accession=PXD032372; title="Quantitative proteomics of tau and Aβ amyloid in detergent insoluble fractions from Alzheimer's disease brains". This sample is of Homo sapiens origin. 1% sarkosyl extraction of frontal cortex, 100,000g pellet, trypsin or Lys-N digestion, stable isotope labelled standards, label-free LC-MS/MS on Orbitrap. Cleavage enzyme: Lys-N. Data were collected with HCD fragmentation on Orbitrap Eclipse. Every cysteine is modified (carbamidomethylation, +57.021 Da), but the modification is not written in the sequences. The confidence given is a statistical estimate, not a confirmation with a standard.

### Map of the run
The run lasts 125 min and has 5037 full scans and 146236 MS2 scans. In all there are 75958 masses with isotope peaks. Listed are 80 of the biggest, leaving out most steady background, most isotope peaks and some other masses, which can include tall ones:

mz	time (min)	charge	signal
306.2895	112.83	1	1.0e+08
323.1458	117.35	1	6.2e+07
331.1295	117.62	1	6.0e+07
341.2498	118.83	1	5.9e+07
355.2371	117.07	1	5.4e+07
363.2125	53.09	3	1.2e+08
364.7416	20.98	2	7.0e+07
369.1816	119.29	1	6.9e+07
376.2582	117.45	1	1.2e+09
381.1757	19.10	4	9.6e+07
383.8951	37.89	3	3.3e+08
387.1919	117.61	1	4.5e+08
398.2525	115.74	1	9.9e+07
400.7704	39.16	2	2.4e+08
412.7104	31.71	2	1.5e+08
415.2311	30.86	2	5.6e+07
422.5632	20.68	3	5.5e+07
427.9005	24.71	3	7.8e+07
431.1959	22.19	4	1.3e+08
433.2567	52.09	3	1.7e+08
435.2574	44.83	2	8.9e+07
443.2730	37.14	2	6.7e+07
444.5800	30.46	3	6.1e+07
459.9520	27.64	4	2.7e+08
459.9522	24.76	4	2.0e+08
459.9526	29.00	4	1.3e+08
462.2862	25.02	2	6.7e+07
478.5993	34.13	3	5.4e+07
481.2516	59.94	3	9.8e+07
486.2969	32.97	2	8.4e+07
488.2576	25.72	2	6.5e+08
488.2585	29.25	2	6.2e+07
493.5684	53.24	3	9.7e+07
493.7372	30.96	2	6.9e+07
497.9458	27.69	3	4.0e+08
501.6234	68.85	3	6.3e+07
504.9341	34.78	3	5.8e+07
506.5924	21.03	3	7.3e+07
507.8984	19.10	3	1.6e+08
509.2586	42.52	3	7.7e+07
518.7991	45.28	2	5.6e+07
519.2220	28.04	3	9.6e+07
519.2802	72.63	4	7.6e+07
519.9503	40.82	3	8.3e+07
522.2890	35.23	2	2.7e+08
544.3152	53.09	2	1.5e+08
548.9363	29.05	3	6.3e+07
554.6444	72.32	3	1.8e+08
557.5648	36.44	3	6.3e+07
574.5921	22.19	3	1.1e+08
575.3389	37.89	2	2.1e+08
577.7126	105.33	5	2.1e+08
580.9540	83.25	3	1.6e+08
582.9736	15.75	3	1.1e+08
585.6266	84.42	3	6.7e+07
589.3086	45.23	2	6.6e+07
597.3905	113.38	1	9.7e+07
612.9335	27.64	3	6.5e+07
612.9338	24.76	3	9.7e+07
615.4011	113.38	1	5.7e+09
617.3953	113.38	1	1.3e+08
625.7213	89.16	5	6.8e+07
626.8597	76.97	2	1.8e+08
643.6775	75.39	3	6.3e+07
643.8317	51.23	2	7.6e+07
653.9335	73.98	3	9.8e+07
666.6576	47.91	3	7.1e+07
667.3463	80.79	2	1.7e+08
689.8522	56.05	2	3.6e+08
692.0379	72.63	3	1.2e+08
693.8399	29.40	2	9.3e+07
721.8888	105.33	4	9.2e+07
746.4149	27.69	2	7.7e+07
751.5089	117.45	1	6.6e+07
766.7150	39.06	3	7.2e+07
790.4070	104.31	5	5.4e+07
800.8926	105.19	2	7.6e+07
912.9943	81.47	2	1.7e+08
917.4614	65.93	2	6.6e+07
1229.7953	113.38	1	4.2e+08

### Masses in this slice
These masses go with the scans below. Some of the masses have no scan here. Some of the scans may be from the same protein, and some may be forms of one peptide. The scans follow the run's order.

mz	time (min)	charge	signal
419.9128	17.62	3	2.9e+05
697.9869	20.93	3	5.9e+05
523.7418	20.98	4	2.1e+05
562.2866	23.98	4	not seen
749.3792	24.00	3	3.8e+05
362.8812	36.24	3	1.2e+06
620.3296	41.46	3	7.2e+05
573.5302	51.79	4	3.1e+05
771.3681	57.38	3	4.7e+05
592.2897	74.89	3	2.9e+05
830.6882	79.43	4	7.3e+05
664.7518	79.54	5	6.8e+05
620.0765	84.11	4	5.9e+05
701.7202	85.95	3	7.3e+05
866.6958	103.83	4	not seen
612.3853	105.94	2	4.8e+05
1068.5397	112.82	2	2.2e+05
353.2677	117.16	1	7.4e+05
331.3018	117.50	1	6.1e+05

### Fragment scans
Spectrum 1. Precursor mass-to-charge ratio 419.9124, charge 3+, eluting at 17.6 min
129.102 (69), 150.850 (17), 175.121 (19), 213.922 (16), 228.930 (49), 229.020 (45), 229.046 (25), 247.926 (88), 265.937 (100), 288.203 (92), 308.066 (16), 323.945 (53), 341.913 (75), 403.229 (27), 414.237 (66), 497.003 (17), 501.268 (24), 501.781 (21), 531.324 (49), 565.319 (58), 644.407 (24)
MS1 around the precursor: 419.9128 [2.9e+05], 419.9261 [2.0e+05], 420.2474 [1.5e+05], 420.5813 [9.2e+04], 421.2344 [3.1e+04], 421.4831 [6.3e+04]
Suggested sequence: KKNDQIKDLR, 0.99
Protein: Leucine zipper transcription factor-like protein 1 (LZTFL1, Q9NQ48)
Interpreted peaks:
175.121,y1
288.203,y2
403.229,y3
531.324,y4
644.407,y5
501.268,y8++
565.319,y9++
129.102,b2++
414.237,prec-NH3+++

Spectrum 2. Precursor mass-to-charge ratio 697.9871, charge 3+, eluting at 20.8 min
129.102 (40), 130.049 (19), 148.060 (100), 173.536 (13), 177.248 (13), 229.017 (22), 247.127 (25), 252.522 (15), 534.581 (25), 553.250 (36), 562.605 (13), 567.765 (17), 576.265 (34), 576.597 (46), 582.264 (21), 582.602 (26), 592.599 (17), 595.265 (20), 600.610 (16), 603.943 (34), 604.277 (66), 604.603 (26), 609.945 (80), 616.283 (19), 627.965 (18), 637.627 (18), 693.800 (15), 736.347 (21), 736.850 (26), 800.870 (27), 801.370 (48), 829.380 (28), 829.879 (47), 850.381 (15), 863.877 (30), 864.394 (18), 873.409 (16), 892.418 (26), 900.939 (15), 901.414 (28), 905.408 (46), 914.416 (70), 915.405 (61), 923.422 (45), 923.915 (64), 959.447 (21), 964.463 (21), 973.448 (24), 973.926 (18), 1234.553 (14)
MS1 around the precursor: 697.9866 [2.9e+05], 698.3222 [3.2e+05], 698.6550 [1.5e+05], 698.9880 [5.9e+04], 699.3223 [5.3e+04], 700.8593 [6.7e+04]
Suggested sequence: KSHRSYSCQVTHEGSTVE, 0.90
Protein: Immunoglobulin lambda constant 2 (IGLC2, P0DOY2) (or a close relative)
Interpreted peaks:
148.060,y1
247.127,y2
567.765,b9++
736.347,b12++
800.870,b13++
829.380,b14++
923.422,b16++
130.049,y1-H2O
973.926,y17-NH3++
864.394,b15-NH3++
914.416,b16-H2O++
736.850,b12++ 13C
801.370,b13++ 13C
829.879,b14++ 13C

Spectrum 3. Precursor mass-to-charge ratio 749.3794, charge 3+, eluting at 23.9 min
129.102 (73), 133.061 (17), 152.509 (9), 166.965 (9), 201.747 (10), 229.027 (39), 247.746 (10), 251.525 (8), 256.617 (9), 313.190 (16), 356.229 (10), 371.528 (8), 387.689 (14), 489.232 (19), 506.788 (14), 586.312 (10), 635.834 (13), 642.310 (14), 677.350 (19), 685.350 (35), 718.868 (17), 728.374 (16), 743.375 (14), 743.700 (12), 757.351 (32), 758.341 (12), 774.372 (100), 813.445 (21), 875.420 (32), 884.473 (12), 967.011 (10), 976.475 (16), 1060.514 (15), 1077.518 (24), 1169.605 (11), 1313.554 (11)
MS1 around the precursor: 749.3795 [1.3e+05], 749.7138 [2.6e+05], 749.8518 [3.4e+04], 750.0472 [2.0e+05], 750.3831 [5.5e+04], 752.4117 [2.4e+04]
Suggested sequence: KADSSPVKAGVETTTPSKQSNN, 0.90
Protein: Immunoglobulin lambda constant 2 (IGLC2, P0DOY2) (or a close relative)
Interpreted peaks:
133.061,y1
774.372,y7
387.689,y7++
875.420,y8
976.475,y9
1077.518,y10
489.232,b5
685.350,b7
813.445,b8
884.473,b9
1169.605,b12
635.834,b13++
757.351,y7-NH3
677.350,b14-H2O++
728.374,b15-NH3++
743.375,prec-H2O+++
743.700,prec-NH3+++
356.229,VKAG internal

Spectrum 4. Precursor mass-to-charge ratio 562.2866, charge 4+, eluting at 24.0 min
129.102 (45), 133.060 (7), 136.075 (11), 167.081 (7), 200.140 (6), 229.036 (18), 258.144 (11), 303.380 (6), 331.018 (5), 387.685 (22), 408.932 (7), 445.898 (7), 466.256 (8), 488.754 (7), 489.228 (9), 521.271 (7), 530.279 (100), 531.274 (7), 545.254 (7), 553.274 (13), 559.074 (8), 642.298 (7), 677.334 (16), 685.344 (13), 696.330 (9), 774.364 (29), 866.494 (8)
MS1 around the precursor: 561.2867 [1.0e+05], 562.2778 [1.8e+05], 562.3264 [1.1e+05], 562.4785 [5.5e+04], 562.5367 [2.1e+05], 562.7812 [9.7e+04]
Same neutral mass as scan 3, at another charge and at about the same time. Recurring here: that scan's b5, b7, y1, y7 and y7++.
Suggested sequence: KADSSPVKAGVETTTPSKQSNN, 0.90
Protein: Immunoglobulin lambda constant 2 (IGLC2, P0DOY2) (or a close relative)
Interpreted peaks:
133.060,y1
677.334,y6
774.364,y7
387.685,y7++
521.271,y15+++
200.140,b2
489.228,b5
685.344,b7

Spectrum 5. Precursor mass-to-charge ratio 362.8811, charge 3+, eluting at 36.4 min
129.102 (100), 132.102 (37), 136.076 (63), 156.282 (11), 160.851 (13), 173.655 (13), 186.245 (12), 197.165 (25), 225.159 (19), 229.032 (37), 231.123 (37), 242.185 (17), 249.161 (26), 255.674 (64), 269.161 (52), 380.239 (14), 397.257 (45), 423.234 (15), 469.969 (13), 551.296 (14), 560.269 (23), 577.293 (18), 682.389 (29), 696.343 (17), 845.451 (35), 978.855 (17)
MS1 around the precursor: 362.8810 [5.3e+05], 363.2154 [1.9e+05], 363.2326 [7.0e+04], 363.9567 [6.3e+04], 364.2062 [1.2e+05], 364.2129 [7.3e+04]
Suggested sequence: KLYGDLKHL, 0.99
Protein: Succinate dehydrogenase [ubiquinone] flavoprotein subunit, mitochondrial (SDHA, P31040)
Interpreted peaks:
132.102,y1
269.161,y2
397.257,y3
255.674,y4++
682.389,y6
845.451,y7
423.234,y7++
242.185,b2
577.293,b5
225.159,b2-NH3
560.269,b5-NH3
136.076,imm(Y)

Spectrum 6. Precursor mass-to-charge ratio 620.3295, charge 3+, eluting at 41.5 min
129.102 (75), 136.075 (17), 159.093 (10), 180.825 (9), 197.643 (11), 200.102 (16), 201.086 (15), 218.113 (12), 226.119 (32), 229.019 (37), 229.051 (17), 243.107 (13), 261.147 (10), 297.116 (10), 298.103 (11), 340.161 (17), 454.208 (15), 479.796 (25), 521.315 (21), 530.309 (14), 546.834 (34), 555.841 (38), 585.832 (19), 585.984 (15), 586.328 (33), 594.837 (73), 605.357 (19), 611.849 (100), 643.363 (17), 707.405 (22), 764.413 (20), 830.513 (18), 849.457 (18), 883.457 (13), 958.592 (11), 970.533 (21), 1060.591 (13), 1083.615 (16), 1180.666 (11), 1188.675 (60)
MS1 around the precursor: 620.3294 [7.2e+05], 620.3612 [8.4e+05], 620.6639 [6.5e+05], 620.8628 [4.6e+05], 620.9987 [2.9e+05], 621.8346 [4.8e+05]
Suggested sequence: KYVRGLLQTEPQNNQA, 0.99
Protein: Mitochondrial fission 1 protein (FIS1, Q9Y3D6)
Interpreted peaks:
218.113,y2
830.513,b7
958.592,b8
479.796,b8++
530.309,b9++
1188.675,b10
594.837,b10++
643.363,b11++
707.405,b12++
764.413,b13++
200.102,y2-H2O
201.086,y2-NH3
521.315,b9-H2O++
585.832,b10-H2O++
586.328,b10-NH3++
340.161,PQN internal
136.075,imm(Y)

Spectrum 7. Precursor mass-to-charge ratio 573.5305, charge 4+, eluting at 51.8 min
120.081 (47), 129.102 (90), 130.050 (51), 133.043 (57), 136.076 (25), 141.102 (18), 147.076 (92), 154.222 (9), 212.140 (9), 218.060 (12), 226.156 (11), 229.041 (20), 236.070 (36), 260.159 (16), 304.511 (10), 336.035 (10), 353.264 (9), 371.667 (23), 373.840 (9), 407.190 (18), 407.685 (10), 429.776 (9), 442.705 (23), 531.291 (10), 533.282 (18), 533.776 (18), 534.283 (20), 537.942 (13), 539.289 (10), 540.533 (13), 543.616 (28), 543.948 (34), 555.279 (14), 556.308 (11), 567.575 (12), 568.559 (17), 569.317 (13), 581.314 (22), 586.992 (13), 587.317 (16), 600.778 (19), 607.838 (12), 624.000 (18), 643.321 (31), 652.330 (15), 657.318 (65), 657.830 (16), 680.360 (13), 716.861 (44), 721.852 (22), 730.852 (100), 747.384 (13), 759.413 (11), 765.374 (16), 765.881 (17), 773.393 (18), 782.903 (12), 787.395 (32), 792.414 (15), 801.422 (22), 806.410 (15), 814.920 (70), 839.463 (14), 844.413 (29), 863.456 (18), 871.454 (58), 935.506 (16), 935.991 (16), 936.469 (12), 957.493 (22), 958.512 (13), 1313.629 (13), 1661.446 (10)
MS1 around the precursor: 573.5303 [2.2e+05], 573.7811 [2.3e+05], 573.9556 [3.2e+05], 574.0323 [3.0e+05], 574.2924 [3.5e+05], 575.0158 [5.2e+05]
Suggested sequence: KSM(+15.99)QNHAAVFRVGSVLQEGCG, 0.90
Protein: Succinate dehydrogenase [ubiquinone] flavoprotein subunit, mitochondrial (SDHA, P31040)
Interpreted peaks:
236.070,y2
371.667,b6++
407.190,b7++
442.705,b8++
765.374,b14++
814.920,b15++
543.616,b15+++
871.454,b16++
581.314,b16+++
935.506,b17++
624.000,b17+++
218.060,y2-H2O
806.410,b15-NH3++
120.081,imm(F)
133.043,imm(C(cam))
543.948,b15+++ 13C
765.881,b14++ 13C

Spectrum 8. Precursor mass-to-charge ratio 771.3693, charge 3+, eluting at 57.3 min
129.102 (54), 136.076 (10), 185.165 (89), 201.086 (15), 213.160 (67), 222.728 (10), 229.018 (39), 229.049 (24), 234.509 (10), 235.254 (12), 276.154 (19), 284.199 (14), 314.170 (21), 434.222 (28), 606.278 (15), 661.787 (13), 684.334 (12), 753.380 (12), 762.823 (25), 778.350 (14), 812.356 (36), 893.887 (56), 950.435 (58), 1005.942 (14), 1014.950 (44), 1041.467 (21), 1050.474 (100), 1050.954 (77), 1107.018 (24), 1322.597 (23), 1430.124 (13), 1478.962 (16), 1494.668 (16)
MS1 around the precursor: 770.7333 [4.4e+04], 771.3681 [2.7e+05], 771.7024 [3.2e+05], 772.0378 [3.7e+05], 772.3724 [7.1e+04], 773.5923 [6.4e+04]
Suggested sequence: VLAELYVSDREGSDATGDGTKE, 0.99
Protein: Asparagine--tRNA ligase, cytoplasmic (NARS1, O43776)
Interpreted peaks:
276.154,y2
434.222,y4
606.278,y6
778.350,y8
1322.597,y13
661.787,y13++
762.823,y15++
812.356,y16++
893.887,y17++
950.435,y18++
1014.950,y19++
1050.474,y20++
1107.018,y21++
213.160,b2
284.199,b3
1005.942,y19-H2O++
1041.467,y20-H2O++
185.165,a2
201.086,AE internal
314.170,LAE internal
136.076,imm(Y)

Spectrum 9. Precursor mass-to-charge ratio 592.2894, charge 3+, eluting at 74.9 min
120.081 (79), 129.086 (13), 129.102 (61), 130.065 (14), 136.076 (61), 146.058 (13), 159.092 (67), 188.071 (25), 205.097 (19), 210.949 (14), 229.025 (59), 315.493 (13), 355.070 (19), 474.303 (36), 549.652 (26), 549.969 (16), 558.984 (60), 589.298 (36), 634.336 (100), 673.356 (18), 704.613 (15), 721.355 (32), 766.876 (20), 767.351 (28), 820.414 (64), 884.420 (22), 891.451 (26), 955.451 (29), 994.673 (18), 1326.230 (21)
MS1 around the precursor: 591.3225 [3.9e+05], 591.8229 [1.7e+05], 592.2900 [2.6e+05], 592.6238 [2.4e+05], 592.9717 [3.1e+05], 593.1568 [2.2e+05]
Suggested sequence: KSTQFEYAWCLVRS, 0.90
Protein: Mitochondrial fission 1 protein (FIS1, Q9Y3D6)
Interpreted peaks:
474.303,y4
634.336,y5
820.414,y6
891.451,y7
159.092,b3++
721.355,b6
884.420,b7
955.451,b8
120.081,imm(F)
136.076,imm(Y)

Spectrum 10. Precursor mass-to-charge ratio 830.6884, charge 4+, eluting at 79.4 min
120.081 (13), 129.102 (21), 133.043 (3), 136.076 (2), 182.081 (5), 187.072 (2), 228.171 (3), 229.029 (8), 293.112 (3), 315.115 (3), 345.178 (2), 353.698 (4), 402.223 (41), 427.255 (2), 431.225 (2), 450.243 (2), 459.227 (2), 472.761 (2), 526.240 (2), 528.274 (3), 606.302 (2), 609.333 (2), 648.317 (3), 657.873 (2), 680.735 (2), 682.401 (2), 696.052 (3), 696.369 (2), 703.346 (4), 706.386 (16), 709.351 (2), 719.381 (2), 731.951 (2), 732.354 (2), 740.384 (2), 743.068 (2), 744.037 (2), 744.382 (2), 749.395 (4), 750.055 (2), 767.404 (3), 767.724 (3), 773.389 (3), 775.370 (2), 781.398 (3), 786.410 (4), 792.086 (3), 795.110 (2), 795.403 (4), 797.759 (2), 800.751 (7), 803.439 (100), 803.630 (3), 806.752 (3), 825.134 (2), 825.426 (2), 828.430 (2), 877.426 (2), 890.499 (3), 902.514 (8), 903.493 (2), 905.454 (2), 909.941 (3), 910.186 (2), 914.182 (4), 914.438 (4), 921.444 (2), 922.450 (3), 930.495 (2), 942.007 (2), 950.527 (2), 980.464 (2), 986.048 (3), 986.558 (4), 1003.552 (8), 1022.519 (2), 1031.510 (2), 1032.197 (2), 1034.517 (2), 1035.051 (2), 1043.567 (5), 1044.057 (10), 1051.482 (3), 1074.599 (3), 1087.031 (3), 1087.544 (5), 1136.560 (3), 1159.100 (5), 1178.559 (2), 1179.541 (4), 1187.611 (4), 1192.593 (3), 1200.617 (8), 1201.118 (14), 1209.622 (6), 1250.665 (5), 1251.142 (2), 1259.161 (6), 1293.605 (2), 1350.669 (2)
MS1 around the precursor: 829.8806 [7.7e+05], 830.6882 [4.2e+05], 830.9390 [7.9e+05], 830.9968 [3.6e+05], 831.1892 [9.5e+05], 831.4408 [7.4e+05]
Suggested sequence: KVTLEYRPVIDKTLNEADCATVPPAIRSY, 0.99
Protein: Succinate dehydrogenase [ubiquinone] flavoprotein subunit, mitochondrial (SDHA, P31040)
Interpreted peaks:
182.081,y1
609.333,y5
706.386,y6
353.698,y6++
803.439,y7
402.223,y7++
902.514,y8
1003.552,y9
1074.599,y10
775.370,y14++
1031.510,y27+++
228.171,b2
890.499,b7
657.873,b11++
950.527,b16++
986.048,b17++
1043.567,b18++
696.052,b18+++
749.395,b19+++
1159.100,b20++
1209.622,b21++
806.752,b21+++
1259.161,b22++
345.178,y6-NH3++
786.410,y7-NH3
942.007,b16-NH3++
1035.051,b18-NH3++
1200.617,b21-H2O++
1201.118,b21-NH3++
1250.665,b22-NH3++
187.072,AD internal
293.112,EY internal
133.043,imm(C(cam))
136.076,imm(Y)
986.558,b17++ 13C

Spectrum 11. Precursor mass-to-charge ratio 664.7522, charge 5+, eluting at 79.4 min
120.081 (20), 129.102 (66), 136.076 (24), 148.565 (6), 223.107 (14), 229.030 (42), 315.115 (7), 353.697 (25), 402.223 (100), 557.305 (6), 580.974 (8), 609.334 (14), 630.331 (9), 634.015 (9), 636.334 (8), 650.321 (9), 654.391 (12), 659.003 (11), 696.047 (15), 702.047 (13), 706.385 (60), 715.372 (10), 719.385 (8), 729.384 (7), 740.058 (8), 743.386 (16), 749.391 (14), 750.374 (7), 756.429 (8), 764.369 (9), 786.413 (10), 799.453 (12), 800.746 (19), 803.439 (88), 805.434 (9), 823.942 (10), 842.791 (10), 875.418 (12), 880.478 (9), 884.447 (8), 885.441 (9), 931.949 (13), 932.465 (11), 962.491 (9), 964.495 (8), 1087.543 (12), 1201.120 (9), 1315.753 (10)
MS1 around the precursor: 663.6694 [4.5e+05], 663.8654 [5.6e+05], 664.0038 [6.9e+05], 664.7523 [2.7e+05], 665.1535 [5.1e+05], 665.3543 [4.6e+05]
The same neutral mass as scan 10, at another charge and at about the same time. Shared peaks include scan 10's b18+++, b19+++, y5, y6, y6++, y7 and y7++.
Suggested sequence: KVTLEYRPVIDKTLNEADCATVPPAIRSY, 0.60
Protein: Succinate dehydrogenase [ubiquinone] flavoprotein subunit, mitochondrial (SDHA, P31040), if the peptide is right
Interpreted peaks:
609.334,y5
706.385,y6
353.697,y6++
803.439,y7
402.223,y7++
634.015,b16+++
696.047,b18+++
749.391,b19+++
786.413,y7-NH3
136.076,imm(Y)

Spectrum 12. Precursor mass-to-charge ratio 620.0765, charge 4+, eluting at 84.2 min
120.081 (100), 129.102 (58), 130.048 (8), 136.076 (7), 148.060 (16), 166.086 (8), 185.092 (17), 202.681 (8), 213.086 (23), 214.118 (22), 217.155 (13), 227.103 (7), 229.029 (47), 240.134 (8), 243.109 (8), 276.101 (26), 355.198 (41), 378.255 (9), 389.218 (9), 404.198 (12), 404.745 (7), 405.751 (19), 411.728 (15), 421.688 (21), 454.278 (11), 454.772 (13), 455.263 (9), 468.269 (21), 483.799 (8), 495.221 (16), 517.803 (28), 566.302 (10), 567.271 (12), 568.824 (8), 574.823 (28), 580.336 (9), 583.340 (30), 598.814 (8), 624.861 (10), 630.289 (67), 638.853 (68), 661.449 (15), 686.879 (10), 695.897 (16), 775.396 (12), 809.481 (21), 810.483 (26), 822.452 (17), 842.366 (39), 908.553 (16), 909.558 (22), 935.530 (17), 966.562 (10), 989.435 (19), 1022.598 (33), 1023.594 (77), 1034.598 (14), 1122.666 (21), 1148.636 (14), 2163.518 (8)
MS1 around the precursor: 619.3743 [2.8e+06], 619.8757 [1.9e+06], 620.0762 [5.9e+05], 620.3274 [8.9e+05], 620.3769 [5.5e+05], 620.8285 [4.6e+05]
Suggested sequence: KIDTHNIIVNQLVFPDPEKPC, 0.99
Protein: ATPase GET3 (GET3, O43681)
Interpreted peaks:
276.101,y2
404.198,y3
630.289,y5
842.366,y7
421.688,y7++
989.435,y8
495.221,y8++
822.452,b7
411.728,b7++
935.530,b8
468.269,b8++
1034.598,b9
517.803,b9++
1148.636,b10
574.823,b10++
638.853,b11++
566.302,b10-NH3++
686.879,b12-NH3++
185.092,PD-CO internal
213.086,PD internal
214.118,VN internal
227.103,PE internal
243.109,NQ internal
355.198,PEK internal
455.263,IVNQ internal
120.081,imm(F)

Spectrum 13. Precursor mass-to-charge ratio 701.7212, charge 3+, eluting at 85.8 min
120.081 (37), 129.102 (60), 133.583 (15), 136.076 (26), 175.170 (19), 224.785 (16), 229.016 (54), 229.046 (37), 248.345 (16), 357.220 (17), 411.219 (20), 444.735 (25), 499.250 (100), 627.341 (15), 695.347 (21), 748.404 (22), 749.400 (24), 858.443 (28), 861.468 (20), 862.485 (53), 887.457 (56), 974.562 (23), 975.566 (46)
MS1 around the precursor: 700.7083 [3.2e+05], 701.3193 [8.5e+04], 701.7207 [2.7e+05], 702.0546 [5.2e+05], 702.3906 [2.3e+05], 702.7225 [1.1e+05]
Suggested sequence: KVNTFSALLLEPYKPPSAQ, 0.90
Protein: ATPase GET3 (GET3, O43681)
Interpreted peaks:
499.250,y5
627.341,y6
887.457,y8
748.404,b7
861.468,b8
974.562,b9
120.081,imm(F)
136.076,imm(Y)

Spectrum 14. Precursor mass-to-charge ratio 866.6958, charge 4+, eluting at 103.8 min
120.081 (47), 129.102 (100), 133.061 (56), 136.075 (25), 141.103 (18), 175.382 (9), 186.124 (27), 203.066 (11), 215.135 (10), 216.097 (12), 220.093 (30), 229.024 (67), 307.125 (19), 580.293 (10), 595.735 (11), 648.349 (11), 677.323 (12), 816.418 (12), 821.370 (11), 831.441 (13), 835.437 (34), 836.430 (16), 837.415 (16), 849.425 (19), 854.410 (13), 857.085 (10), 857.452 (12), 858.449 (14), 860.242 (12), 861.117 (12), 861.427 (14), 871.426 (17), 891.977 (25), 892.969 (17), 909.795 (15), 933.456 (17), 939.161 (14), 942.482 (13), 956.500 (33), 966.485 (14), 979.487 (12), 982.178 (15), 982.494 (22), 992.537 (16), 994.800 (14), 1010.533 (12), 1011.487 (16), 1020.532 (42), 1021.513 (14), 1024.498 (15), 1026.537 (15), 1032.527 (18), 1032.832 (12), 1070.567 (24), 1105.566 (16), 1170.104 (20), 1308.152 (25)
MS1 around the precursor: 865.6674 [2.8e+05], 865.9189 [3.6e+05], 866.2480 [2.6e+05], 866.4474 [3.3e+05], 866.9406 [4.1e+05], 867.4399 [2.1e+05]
Suggested sequence: KLQTDISELENRELLEQVAEFEKAEITSSN, 0.90
Protein: Leucine zipper transcription factor-like protein 1 (LZTFL1, Q9NQ48)
Interpreted peaks:
133.061,y1
220.093,y2
307.125,y3
849.425,y8
835.437,b14++
891.977,b15++
956.500,b16++
1020.532,b17++
1105.566,b19++
1170.104,b20++
1308.152,b22++
203.066,y2-NH3
1010.533,b9-H2O
120.081,imm(F)

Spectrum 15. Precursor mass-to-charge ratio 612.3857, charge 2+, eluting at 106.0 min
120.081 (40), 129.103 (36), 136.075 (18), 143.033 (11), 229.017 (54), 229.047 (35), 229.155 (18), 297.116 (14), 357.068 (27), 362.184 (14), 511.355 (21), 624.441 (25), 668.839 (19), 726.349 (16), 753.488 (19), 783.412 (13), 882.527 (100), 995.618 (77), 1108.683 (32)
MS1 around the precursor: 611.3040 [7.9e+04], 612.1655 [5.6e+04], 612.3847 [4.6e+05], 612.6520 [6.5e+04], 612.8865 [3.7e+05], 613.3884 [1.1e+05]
Suggested sequence: KGIVLLEELLP, 0.99
Protein: Mitochondrial fission 1 protein (FIS1, Q9Y3D6)
Interpreted peaks:
229.155,y2
511.355,b5
624.441,b6
753.488,b7
882.527,b8
995.618,b9
1108.683,b10

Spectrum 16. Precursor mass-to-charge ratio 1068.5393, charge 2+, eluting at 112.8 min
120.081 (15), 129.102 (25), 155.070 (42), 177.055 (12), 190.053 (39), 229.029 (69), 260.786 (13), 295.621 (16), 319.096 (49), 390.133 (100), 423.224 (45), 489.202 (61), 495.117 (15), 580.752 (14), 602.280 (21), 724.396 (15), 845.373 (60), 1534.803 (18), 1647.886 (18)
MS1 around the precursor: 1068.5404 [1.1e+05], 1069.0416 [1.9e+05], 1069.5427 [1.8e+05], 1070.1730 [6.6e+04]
Suggested sequence: (+42.01)-M(+15.99)EAVLNELVSVEDLLKFE, 0.90
Protein: Mitochondrial fission 1 protein (FIS1, Q9Y3D6)
Interpreted peaks:
423.224,y3
1534.803,y13
1647.886,y14
190.053,b1
319.096,b2
390.133,b3
489.202,b4
602.280,b5
845.373,b7
120.081,imm(F)

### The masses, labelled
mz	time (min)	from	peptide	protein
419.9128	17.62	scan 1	KKNDQIKDLR	LZTFL1
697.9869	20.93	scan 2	KSHRSYSCQVTHEGSTVE	IGLC2 (or a close relative)
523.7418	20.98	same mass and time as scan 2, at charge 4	KSHRSYSCQVTHEGSTVE	IGLC2 (or a close relative)
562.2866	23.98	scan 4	KADSSPVKAGVETTTPSKQSNN	IGLC2 (or a close relative)
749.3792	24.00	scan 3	KADSSPVKAGVETTTPSKQSNN	IGLC2 (or a close relative)
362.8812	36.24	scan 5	KLYGDLKHL	SDHA
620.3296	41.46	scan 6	KYVRGLLQTEPQNNQA	FIS1
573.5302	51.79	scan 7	KSM(+15.99)QNHAAVFRVGSVLQEGCG	SDHA
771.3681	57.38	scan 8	VLAELYVSDREGSDATGDGTKE	NARS1
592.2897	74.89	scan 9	KSTQFEYAWCLVRS	FIS1
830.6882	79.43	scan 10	KVTLEYRPVIDKTLNEADCATVPPAIRSY	SDHA
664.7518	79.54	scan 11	KVTLEYRPVIDKTLNEADCATVPPAIRSY (uncertain)	SDHA, if the peptide is right
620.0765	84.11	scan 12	KIDTHNIIVNQLVFPDPEKPC	GET3
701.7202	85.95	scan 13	KVNTFSALLLEPYKPPSAQ	GET3
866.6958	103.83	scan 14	KLQTDISELENRELLEQVAEFEKAEITSSN	LZTFL1
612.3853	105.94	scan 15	KGIVLLEELLP	FIS1
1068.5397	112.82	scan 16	(+42.01)-M(+15.99)EAVLNELVSVEDLLKFE	FIS1
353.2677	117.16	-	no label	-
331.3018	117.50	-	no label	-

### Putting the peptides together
- Scans 1 and 14: 2 peptides of Leucine zipper transcription factor-like protein 1 (LZTFL1, Q9NQ48). These scans cover residues 97-126 and 280-289 of its 299 residues.
- Scans 2, 3 and 4: 2 peptides of Immunoglobulin lambda constant 2 (IGLC2, P0DOY2). These scans cover residues 43-64 and 80-97 of its 106 residues. Each could also come from a close relative.
- Scans 5, 7 and 10: 3 peptides of Succinate dehydrogenase [ubiquinone] flavoprotein subunit, mitochondrial (SDHA, P31040). These scans cover residues 517-537, 541-549 and 636-664 of its 664 residues. Scan 11 may belong here too.
- Scans 6, 9, 15 and 16: 4 peptides of Mitochondrial fission 1 protein (FIS1, Q9Y3D6). These scans cover residues 1-18, 32-45, 53-63 and 92-107 of its 152 residues.
- Scans 12 and 13: 2 peptides of ATPase GET3 (GET3, O43681). These scans cover residues 269-289 and 330-348 of its 348 residues.